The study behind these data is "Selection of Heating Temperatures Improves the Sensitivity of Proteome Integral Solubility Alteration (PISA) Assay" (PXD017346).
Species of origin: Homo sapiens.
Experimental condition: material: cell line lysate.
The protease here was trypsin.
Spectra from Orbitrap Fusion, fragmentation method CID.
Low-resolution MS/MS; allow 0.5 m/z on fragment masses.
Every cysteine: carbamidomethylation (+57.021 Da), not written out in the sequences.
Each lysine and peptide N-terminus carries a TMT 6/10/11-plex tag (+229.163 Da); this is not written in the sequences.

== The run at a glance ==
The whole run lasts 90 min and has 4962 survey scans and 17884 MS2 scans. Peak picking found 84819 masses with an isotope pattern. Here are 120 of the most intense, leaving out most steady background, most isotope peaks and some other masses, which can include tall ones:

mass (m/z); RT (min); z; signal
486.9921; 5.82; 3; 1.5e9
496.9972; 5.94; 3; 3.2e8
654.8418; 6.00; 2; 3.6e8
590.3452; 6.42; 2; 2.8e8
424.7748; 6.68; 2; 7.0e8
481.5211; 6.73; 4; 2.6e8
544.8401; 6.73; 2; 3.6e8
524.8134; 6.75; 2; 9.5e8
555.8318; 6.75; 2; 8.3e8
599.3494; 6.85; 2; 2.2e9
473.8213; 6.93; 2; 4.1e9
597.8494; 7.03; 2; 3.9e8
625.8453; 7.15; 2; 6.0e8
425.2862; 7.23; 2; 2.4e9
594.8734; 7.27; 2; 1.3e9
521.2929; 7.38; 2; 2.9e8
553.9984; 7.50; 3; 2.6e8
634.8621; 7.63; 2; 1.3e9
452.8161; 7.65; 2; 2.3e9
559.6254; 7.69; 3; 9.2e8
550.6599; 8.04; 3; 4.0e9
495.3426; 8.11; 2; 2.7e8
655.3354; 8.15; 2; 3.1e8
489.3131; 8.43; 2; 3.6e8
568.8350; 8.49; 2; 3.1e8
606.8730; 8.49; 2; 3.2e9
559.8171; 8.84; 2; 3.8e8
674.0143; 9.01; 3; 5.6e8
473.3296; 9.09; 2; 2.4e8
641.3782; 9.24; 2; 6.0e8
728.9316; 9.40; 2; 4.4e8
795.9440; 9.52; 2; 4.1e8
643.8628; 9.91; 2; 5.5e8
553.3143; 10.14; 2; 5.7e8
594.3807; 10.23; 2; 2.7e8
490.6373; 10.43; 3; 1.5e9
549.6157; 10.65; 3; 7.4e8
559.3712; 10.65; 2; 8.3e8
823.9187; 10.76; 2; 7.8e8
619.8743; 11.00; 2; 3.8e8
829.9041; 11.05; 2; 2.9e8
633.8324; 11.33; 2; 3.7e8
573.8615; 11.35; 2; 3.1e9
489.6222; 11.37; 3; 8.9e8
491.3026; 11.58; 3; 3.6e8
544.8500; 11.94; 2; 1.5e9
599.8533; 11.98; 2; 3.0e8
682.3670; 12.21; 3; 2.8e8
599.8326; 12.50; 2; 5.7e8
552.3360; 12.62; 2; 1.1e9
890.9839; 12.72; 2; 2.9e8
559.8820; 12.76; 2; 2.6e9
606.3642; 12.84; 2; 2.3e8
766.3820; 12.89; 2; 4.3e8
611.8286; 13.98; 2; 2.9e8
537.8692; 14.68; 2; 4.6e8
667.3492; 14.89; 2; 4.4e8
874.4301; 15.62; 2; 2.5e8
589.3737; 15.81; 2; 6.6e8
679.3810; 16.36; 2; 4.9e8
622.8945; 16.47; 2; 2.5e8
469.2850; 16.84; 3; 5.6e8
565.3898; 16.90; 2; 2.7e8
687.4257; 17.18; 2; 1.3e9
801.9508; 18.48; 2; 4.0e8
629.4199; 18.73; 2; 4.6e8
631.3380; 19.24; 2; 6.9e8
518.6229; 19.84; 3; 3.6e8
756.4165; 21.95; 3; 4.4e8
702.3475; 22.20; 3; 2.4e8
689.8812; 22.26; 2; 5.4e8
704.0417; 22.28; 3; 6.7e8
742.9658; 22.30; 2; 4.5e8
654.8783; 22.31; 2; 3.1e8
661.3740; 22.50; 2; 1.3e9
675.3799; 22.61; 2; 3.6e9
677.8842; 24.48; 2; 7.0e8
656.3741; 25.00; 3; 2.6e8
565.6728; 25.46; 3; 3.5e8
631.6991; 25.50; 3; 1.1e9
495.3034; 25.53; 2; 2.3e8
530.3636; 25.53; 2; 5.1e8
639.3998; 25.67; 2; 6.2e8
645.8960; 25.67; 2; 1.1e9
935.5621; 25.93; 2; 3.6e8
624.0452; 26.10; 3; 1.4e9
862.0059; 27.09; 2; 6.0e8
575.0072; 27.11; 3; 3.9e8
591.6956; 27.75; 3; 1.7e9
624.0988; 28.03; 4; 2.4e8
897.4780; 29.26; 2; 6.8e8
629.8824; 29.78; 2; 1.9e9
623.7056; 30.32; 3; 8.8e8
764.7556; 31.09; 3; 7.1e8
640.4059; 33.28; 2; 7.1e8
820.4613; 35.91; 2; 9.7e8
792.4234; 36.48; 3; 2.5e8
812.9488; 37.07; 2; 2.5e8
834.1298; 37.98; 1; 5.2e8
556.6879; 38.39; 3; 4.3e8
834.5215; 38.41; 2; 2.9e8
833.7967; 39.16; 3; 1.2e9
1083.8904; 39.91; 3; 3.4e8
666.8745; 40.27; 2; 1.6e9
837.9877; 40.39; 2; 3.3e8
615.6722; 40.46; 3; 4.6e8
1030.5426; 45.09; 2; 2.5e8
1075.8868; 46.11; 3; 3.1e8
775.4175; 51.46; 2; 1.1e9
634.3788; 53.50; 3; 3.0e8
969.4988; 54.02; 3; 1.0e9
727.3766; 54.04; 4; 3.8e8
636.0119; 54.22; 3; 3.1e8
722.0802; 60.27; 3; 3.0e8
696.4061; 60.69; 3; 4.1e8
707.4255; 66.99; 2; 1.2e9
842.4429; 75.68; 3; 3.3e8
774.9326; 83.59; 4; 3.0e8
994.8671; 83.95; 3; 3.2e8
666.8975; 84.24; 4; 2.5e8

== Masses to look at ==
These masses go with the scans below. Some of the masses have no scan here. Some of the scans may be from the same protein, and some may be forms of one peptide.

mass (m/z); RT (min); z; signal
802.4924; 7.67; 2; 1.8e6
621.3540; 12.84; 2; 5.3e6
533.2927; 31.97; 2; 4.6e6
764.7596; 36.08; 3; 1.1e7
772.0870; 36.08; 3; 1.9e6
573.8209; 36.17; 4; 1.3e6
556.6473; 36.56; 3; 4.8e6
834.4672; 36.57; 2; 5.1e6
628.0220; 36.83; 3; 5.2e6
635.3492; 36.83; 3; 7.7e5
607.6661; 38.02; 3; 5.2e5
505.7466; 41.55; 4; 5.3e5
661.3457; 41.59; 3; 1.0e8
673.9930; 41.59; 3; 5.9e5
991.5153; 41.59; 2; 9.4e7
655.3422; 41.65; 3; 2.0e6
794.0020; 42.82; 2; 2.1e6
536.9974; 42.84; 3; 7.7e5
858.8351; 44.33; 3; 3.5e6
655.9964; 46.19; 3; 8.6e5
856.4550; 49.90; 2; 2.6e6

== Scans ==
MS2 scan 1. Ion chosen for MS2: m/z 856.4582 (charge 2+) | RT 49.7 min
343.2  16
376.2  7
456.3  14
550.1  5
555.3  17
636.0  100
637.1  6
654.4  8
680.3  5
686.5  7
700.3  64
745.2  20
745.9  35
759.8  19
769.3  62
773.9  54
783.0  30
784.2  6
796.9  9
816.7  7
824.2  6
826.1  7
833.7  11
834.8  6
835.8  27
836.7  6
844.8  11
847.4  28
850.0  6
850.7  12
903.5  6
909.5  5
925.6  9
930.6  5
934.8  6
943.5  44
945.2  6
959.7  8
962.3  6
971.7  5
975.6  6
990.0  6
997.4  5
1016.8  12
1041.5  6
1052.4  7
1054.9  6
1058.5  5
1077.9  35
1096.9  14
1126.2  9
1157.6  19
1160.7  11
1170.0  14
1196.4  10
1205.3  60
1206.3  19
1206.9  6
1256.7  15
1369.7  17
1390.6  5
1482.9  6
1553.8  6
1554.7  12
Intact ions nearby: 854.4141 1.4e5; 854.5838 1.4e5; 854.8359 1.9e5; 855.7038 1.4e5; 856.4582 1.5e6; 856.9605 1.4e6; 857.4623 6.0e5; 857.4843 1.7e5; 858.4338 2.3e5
Interpretation: LLVVDRETDEFF
Estimated probability: 99%
Protein: Na(+)/H(+) exchange regulatory cofactor NHE-RF1 (NHERF1, O14745)
Fragment matches: y7 at 943.5; y8 at 1058.5; y9 at 1157.6; y10 at 1256.7; y11 at 1369.7; b1 at 343.2; b2 at 456.3; b3 at 555.3; b4 at 654.4; b5 at 769.3; b6 at 925.6; b7 at 1054.9; b9++ at 636.0; b10++ at 700.3; b11++ at 773.9; y8-NH3 at 1041.5; precursor-H2O++ at 847.4

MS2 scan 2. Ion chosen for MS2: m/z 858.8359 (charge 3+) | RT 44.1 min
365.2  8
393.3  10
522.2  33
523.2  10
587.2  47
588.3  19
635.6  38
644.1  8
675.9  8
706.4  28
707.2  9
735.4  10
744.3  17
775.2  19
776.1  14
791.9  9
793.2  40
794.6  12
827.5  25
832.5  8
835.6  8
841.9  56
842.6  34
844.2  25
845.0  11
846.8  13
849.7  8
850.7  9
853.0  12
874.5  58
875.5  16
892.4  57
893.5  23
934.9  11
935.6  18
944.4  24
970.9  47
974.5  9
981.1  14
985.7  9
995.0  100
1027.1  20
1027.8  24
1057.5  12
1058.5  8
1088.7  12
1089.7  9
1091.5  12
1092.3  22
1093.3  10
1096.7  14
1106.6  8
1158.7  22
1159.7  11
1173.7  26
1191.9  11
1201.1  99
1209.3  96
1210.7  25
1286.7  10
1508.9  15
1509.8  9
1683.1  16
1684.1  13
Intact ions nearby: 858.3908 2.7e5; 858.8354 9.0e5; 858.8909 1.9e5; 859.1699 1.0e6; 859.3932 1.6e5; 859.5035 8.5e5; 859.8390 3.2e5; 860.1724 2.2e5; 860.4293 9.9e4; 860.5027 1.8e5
Interpretation: YEIASVPVSLQTLKPVTDR
Estimated probability: 99%
Protein: WD repeat-containing protein WRAP73 (WRAP73, Q9P2S5)
Fragment matches: y5 at 587.2; y6 at 944.4; y7 at 1057.5; y8 at 1158.7; y9 at 1286.7; y9++ at 644.1; y11++ at 744.3; y13 at 1683.1; y13++ at 841.9; y15++ at 934.9; y16++ at 970.9; y17++ at 1027.1; y18++ at 1091.5; b1 at 393.3; b2 at 522.2; b4 at 706.4; b6 at 892.4; b8 at 1088.7; b14++ at 995.0; b18++ at 1201.1; b6-H2O at 874.5; b14-H2O++ at 985.7; a1 at 365.2; b5 or y12++ at 793.2; precursor-H2O+++ at 853.0; b2 iso1 at 523.2; b4 iso1 at 707.2; b6-H2O iso1 at 875.5; b6 iso1 at 893.5; y7 iso1 at 1058.5; b8 iso1 at 1089.7; y8 iso1 at 1159.7; y13 iso1 at 1684.1

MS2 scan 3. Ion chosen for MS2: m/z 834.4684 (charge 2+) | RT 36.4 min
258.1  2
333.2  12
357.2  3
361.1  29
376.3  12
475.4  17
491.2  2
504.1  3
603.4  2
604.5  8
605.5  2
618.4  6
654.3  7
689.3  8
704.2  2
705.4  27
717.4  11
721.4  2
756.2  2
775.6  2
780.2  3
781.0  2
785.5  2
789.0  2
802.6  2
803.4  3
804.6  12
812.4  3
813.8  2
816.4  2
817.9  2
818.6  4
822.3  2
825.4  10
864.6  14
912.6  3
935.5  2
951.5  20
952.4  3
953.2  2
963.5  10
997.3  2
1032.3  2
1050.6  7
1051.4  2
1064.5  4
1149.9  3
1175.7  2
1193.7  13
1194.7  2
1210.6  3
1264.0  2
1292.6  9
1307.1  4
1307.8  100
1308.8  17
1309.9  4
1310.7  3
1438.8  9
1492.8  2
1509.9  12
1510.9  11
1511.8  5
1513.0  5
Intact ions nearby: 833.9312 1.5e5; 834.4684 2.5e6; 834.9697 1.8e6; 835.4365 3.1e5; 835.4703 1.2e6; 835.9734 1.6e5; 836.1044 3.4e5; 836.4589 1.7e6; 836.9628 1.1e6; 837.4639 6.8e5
Interpretation: MPCVFVTEVK
Estimated probability: 99%
Protein: RNA ligase 1 (RLIG1, Q8N999)
Fragment matches: y1 at 376.3; y2 at 475.4; y3 at 604.5; y4 at 705.4; y5 at 804.6; y6 at 951.5; y7 at 1050.6; y8 at 1210.6; y9 at 1307.8; y9++ at 654.3; b1 at 361.1; b3 at 618.4; b4 at 717.4; b5 at 864.6; b6 at 963.5; b7 at 1064.5; b8 at 1193.7; b9 at 1292.6; a1 at 333.2; a4 at 689.3; a6 at 935.5; precursor-H2O++ at 825.4; y3 iso1 at 605.5; y6 iso1 at 952.4; y7 iso1 at 1051.4; b8 iso1 at 1194.7; y9 iso1 at 1308.8

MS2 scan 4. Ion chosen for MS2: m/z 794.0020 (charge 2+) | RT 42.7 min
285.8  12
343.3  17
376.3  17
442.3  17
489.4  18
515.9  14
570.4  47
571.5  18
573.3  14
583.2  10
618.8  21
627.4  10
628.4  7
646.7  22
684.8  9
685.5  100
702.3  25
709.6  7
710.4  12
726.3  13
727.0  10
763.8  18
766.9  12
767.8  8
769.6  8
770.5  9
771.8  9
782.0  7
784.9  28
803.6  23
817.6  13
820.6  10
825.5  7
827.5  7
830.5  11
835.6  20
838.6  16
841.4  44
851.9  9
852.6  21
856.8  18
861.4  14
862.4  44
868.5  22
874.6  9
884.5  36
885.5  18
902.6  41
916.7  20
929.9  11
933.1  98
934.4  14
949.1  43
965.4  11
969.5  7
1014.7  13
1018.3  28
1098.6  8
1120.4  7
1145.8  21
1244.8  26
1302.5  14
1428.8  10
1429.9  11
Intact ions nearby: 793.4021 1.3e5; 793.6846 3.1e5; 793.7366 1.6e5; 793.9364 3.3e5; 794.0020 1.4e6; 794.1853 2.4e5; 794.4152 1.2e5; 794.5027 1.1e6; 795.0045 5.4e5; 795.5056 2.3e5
Interpretation: IVMETVPVLK
Estimated probability: 99%
Protein: NF-kappa-B essential modulator (IKBKG, Q9Y6K9)
Fragment matches: y1 at 376.3; y2 at 489.4; y4 at 685.5; y7 at 1014.7; y8 at 1145.8; y9 at 1244.8; b1 at 343.3; b2 at 442.3; b3 at 573.3; b4 at 702.3; b5 at 803.6; b6 at 902.6; b8 at 1098.6; y3-H2O at 570.4; b6-H2O at 884.5; y3-H2O iso1 at 571.5

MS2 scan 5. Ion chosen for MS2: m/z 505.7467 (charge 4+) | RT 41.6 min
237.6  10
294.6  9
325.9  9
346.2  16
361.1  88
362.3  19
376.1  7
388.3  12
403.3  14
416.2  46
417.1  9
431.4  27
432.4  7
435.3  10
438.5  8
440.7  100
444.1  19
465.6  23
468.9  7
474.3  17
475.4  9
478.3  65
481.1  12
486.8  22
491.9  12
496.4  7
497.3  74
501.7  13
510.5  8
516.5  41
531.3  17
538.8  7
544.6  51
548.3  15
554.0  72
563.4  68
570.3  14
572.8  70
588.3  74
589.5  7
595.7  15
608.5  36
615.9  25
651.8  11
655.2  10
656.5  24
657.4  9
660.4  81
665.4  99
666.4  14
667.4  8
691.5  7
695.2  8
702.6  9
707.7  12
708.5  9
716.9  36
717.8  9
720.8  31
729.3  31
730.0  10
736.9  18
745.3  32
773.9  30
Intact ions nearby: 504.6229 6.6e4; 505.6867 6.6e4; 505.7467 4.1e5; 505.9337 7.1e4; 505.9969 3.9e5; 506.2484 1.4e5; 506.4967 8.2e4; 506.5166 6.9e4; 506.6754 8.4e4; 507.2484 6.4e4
Interpretation: DAFQNAYLELGGLGER, carrying a calcium ion in place of two protons (+37.947 Da) at an undetermined site
Estimated probability: 90%
Protein: Sodium/potassium-transporting ATPase subunit alpha-1 (ATP1A1, P05023)
Fragment matches: y3 at 361.1; y4 at 474.3; y5 at 531.3; y6 at 588.3; y10++ at 572.8; y11++ at 608.5; y12++ at 665.4; y13++ at 729.3; b2 at 416.2; b3 at 563.4; b4 at 691.5; b9++ at 660.4; b10++ at 716.9; b11++ at 745.3; b12++ at 773.9; y6-H2O at 570.3; a2 at 388.3; y3 iso1 at 362.3; b2 iso1 at 417.1; y6 iso1 at 589.5

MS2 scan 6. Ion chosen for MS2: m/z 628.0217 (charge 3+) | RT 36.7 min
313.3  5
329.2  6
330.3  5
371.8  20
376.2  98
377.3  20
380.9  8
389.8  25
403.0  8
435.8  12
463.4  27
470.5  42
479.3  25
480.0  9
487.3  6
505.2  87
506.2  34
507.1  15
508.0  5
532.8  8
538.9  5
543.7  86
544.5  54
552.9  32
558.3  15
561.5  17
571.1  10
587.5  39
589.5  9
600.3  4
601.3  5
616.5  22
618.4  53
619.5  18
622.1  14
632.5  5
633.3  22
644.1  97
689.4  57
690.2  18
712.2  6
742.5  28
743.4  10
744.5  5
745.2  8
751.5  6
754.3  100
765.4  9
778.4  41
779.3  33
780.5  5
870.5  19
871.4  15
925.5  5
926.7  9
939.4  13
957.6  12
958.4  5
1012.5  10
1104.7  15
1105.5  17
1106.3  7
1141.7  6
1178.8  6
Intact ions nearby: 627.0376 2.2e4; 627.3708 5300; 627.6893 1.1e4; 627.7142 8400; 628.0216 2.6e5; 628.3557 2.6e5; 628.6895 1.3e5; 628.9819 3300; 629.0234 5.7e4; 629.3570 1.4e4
Interpretation: VTQAIQSFCLEK
Estimated probability: 99%
Protein: Double-strand break repair protein MRE11 (MRE11, P49959)
Fragment matches: y1 at 376.2; y2 at 505.2; y3 at 618.4; y4 at 778.4; y4++ at 389.8; y5 at 925.5; y5++ at 463.4; y6 at 1012.5; y7++ at 571.1; b1 at 329.2; b3 at 558.3; b5 at 742.5; b5++ at 371.8; b6 at 870.5; b6++ at 435.8; b7 at 957.6; b7++ at 479.3; b8 at 1104.7; b8++ at 552.9; b9++ at 633.3; b10++ at 689.4; b11++ at 754.3; y2-H2O at 487.3; y3-H2O at 600.3; b7-H2O++ at 470.5; b8-H2O++ at 543.7; precursor-H2O+++ at 622.1; y1 iso1 at 377.3; y2 iso1 at 506.2; y3 iso1 at 619.5; b5 iso1 at 743.4

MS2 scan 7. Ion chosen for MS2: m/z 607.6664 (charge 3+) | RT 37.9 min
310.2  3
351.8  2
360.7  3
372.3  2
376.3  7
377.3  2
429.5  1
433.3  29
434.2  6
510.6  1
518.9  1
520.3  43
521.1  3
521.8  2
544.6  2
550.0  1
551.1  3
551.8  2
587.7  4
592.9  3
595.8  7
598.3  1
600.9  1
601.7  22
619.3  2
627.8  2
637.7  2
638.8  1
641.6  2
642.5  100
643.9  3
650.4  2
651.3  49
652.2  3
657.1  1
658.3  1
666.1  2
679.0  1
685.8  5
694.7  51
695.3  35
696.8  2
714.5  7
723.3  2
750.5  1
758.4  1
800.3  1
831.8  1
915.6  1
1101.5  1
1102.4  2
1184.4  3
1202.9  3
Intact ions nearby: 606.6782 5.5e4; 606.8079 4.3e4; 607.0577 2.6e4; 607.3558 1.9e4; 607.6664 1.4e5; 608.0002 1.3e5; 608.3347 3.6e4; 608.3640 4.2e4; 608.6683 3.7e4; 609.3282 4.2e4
Interpretation: FLFYDGETVSGK
Estimated probability: 99%
Protein: Vacuolar protein sorting-associated protein 26B (VPS26B, Q4G0F5)
Fragment matches: y1 at 376.3; y2 at 433.3; y3 at 520.3; y4++ at 310.2; y5++ at 360.7; b7 at 1101.5; b9++ at 651.3; b10++ at 694.7; b9-H2O++ at 642.5; b10-H2O++ at 685.8; y2 iso1 at 434.2; y3 iso1 at 521.1

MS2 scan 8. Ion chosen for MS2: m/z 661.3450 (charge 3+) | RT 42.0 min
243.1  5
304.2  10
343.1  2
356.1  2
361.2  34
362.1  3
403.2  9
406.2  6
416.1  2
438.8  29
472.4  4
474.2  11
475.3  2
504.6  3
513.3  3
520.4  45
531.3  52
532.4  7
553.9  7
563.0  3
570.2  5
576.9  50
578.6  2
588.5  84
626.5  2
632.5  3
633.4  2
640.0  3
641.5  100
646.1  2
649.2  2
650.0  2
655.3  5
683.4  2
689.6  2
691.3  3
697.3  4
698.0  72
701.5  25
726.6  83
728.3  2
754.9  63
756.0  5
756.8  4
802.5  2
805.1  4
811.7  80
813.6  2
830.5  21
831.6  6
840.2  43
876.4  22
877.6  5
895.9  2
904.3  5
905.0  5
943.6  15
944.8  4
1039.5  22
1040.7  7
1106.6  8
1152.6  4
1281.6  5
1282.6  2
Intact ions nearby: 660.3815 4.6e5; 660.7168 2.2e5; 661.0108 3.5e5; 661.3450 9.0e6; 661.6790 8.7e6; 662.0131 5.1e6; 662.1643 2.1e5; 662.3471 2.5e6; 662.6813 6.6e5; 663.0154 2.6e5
Compared with scan 5, the neutral mass is about 37.94 Da lighter. The peaks in common include that scan's b4, y3, y4, y5 and y6. Shifted by that mass, divided by the ion's charge: that scan's b9++ to 641.5, b10++ to 698.0, b11++ to 726.6, b12++ to 754.9, y10++ to 553.9.
Interpretation: DAFQNAYLELGGLGER
Estimated probability: 99%
Protein: Sodium/potassium-transporting ATPase subunit alpha-1 (ATP1A1, P05023)
Fragment matches: y2 at 304.2; y3 at 361.2; y4 at 474.2; y5 at 531.3; y6 at 588.5; y7 at 701.5; y8 at 830.5; y9 at 943.6; y9++ at 472.4; y10 at 1106.6; y10++ at 553.9; b4 at 691.3; b5++ at 403.2; b6 at 876.4; b6++ at 438.8; b7 at 1039.5; b7++ at 520.4; b8 at 1152.6; b8++ at 576.9; b9 at 1281.6; b9++ at 641.5; b10++ at 698.0; b11++ at 726.6; b12++ at 754.9; b13++ at 811.7; b14++ at 840.2; y5-H2O at 513.3; b9-H2O++ at 632.5; b13-H2O++ at 802.5; y3 iso1 at 362.1; y4 iso1 at 475.3; y5 iso1 at 532.4; y8 iso1 at 831.6; b6 iso1 at 877.6; y9 iso1 at 944.8; b7 iso1 at 1040.7; b9 iso1 at 1282.6

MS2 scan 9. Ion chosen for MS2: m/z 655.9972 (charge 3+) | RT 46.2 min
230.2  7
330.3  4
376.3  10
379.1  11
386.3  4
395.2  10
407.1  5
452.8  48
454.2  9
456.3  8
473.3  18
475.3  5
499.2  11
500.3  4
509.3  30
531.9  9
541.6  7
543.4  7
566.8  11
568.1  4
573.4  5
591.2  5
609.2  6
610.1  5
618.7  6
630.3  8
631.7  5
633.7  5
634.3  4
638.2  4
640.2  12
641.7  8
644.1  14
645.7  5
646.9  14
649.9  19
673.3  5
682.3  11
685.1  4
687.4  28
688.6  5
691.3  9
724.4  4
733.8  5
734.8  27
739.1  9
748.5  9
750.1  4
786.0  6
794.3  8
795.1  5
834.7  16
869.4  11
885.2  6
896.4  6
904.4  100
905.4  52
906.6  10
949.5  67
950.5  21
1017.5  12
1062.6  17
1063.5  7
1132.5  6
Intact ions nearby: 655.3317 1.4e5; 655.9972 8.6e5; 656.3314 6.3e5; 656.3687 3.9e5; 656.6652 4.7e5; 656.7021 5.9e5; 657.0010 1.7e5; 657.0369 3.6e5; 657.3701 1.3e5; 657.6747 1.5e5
Interpretation: LLSSGFDIDT[-18.0106]PDDFGR
Estimated probability: 30%
Alternatives: LLSSGFDIDTPD[-18.0106]DFGR, probability 25%; LLSSGFDIDTPDD[-18.0106]FGR, probability 25%; LLSSGFDID[-18.0106]TPDDFGR, probability 5%
Protein: Serine/threonine-protein phosphatase 6 regulatory ankyrin repeat subunit A (ANKRD28, O15084)
Fragment matches, taking the likeliest candidate: y3 at 379.1; y5 at 609.2; y7++ at 395.2; y8 at 904.4; y8++ at 452.8; y9 at 1017.5; y9++ at 509.3; y10 at 1132.5; y10++ at 566.8; y11++ at 640.2; b2 at 456.3; b3 at 543.4; b4 at 630.3; b5 at 687.4; b7 at 949.5; b8 at 1062.6; b8++ at 531.9; b15++ at 896.4; b5 iso1 at 688.6; y8 iso1 at 905.4; b7 iso1 at 950.5; b8 iso1 at 1063.5

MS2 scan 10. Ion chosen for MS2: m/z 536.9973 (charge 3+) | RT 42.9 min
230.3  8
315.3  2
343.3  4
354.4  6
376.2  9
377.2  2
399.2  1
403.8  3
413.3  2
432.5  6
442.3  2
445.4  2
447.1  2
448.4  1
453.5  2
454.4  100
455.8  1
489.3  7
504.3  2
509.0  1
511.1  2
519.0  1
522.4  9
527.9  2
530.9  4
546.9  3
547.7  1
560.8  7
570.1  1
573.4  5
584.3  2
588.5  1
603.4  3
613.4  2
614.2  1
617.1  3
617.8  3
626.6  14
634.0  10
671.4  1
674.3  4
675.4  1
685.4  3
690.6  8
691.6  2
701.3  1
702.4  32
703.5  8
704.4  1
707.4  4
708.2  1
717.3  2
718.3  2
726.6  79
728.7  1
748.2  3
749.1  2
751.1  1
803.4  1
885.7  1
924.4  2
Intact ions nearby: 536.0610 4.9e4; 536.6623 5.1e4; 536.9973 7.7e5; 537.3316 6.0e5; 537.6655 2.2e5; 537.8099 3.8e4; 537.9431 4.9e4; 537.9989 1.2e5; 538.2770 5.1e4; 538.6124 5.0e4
Interpretation: no peptide assigned

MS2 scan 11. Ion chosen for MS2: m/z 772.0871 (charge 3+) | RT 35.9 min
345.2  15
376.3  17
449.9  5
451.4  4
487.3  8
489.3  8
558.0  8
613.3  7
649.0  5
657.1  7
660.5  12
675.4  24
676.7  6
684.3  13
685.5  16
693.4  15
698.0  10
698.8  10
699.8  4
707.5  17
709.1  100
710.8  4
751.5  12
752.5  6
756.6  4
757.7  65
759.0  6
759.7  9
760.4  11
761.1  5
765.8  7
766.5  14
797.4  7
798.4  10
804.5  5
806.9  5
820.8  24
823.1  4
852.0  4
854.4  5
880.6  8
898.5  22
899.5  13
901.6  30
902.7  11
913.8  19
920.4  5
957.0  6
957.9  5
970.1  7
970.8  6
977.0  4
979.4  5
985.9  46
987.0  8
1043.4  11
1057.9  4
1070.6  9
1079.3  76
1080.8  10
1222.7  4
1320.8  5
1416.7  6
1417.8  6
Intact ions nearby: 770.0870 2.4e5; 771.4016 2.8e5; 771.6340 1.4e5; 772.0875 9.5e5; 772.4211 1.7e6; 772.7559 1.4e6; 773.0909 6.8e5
Interpretation: unidentified

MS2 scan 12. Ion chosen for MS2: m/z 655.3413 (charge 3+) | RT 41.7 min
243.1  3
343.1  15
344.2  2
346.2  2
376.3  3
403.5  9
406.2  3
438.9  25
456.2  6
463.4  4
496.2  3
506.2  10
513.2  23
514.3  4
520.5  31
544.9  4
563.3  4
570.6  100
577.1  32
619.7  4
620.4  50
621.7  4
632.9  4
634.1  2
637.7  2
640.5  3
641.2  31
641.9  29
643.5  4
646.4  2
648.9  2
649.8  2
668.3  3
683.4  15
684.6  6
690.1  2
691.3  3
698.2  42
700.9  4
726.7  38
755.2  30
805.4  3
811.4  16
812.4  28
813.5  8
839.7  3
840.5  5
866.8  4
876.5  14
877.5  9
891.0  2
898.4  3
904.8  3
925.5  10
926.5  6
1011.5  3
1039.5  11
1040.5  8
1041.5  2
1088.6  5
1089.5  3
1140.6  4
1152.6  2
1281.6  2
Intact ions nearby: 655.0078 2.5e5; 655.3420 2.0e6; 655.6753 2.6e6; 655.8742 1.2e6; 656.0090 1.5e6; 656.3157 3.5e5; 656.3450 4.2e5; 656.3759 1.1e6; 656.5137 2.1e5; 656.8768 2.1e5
Relative to scan 8, this peptide measures about 18.01 Da lighter. Recurring here: scan 8's b8, b8++, b9, b9++, b10++, b11++, b12++ and b13++. Moved by the same mass: scan 8's y3 to 343.1, y4 to 456.2, y5 to 513.2, y7 to 683.4, y8 to 812.4.
Interpretation: DAFQNAYLELGGLGE[-18.0106]R
Estimated probability: 85%
Protein: Sodium/potassium-transporting ATPase subunit alpha-1 (ATP1A1, P05023)
Fragment matches: y3 at 343.1; y4 at 456.2; y5 at 513.2; y7 at 683.4; y8 at 812.4; y9 at 925.5; y9++ at 463.4; y10 at 1088.6; y10++ at 544.9; b3 at 563.3; b4 at 691.3; b5 at 805.4; b6 at 876.5; b6++ at 438.9; b7 at 1039.5; b7++ at 520.5; b8 at 1152.6; b8++ at 577.1; b9 at 1281.6; b9++ at 641.2; b10++ at 698.2; b11++ at 726.7; b12++ at 755.2; b13++ at 811.4; y5-NH3 at 496.2; a7 at 1011.5; y5 iso1 at 514.3; y7 iso1 at 684.6; y8 iso1 at 813.5; b6 iso1 at 877.5; y9 iso1 at 926.5; b7 iso1 at 1040.5; y10 iso1 at 1089.5

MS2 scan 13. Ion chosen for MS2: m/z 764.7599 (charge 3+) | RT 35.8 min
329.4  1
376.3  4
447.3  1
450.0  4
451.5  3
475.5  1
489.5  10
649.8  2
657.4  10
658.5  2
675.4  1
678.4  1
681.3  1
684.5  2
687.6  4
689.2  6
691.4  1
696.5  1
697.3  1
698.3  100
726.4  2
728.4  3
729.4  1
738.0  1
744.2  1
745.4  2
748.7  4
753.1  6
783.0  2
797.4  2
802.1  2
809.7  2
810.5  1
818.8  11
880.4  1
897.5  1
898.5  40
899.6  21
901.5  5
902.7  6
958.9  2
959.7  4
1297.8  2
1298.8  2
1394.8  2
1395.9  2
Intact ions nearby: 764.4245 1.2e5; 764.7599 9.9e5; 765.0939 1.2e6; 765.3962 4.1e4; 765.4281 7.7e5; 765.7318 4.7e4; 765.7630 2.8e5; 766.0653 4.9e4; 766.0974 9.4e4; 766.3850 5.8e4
Interpretation: DGPNALTPPPTTPEWIK
Estimated probability: 99%
Protein: Sodium/potassium-transporting ATPase subunit alpha-1 (ATP1A1, P05023)
Fragment matches: y1 at 376.3; y2 at 489.5; y5 at 901.5; y5++ at 451.5; y9 at 1297.8; y10 at 1394.8; y10++ at 698.3; y11++ at 748.7; b6 at 797.4; b7 at 898.5; b15++ at 902.7; y3-H2O at 657.4; y3-H2O iso1 at 658.5; b7 iso1 at 899.6; y9 iso1 at 1298.8; y10 iso1 at 1395.9

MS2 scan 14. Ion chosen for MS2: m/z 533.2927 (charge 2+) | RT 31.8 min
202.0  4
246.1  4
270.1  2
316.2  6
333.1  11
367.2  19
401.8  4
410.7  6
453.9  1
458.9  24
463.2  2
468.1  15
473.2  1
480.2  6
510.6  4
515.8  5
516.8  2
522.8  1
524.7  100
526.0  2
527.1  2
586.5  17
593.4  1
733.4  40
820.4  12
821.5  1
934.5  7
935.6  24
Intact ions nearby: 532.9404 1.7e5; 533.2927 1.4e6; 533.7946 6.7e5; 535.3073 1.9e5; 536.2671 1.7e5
Interpretation: NELFSNL
Estimated probability: 99%
Protein: Na(+)/H(+) exchange regulatory cofactor NHE-RF1 (NHERF1, O14745)
Fragment matches: y2 at 246.1; y3 at 333.1; y4 at 480.2; y5 at 593.4; b2 at 473.2; b3 at 586.5; b4 at 733.4; b5 at 820.4; b6 at 934.5; y4-NH3 at 463.2; precursor-H2O++ at 524.7; b5 iso1 at 821.5

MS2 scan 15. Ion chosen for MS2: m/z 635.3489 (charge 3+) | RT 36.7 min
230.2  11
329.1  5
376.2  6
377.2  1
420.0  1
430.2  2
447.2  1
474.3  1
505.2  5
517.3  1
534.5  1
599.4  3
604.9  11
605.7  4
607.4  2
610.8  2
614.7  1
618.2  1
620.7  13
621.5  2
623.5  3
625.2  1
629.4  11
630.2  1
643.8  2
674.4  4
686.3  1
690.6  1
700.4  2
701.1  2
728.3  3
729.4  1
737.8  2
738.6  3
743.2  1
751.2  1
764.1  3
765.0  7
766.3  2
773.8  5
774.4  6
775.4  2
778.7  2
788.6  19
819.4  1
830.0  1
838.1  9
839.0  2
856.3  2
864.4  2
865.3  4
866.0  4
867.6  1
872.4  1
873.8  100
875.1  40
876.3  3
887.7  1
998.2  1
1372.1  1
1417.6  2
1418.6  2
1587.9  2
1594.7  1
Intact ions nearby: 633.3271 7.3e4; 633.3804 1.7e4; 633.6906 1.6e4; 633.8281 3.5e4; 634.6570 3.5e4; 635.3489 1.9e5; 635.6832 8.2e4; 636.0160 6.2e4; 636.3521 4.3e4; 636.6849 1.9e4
Interpretation: unidentified

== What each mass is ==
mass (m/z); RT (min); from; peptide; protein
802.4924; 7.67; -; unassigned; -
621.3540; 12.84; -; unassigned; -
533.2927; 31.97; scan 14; NELFSNL; NHERF1
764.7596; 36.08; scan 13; DGPNALTPPPTTPEWIK; ATP1A1
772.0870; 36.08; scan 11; unassigned; -
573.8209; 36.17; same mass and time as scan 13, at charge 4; DGPNALTPPPTTPEWIK; ATP1A1
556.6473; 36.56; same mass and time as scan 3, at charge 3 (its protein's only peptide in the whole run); MPCVFVTEVK; RLIG1 (rests on one peptide)
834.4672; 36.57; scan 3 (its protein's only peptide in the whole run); MPCVFVTEVK; RLIG1 (rests on one peptide)
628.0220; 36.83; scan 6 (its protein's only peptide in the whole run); VTQAIQSFCLEK; MRE11 (rests on one peptide)
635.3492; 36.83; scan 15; unassigned; -
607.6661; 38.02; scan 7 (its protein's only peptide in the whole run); FLFYDGETVSGK; VPS26B (rests on one peptide)
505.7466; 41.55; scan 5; DAFQNAYLELGGLGER and a calcium ion in place of two protons (+37.947 Da), position not fixed by the fragments; ATP1A1
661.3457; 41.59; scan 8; DAFQNAYLELGGLGER; ATP1A1
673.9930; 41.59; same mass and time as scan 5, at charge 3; DAFQNAYLELGGLGER with a calcium ion in place of two protons (+37.947 Da) (unlocalised); ATP1A1
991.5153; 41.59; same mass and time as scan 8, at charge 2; DAFQNAYLELGGLGER; ATP1A1
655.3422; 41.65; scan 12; DAFQNAYLELGGLGE[-18.0106]R; ATP1A1
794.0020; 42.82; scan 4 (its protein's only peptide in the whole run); IVMETVPVLK; IKBKG (rests on one peptide)
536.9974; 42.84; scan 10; unassigned; -
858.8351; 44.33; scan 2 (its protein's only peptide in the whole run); YEIASVPVSLQTLKPVTDR; WRAP73 (rests on one peptide)
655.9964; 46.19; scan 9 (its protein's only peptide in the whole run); LLSSGFDIDT[-18.0106]PDDFGR (site uncertain); ANKRD28 (rests on one peptide)
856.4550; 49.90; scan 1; LLVVDRETDEFF; NHERF1

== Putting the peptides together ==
- Scans 1 and 14: 2 peptides of Na(+)/H(+) exchange regulatory cofactor NHE-RF1 (NHERF1, O14745). These scans cover residues 228-239 and 352-358 of its 358 residues.
- Scans 5, 8, 12 and 13: 2 peptides of Sodium/potassium-transporting ATPase subunit alpha-1 (ATP1A1, P05023). These scans cover residues 75-91 and 536-551 of its 1023 residues.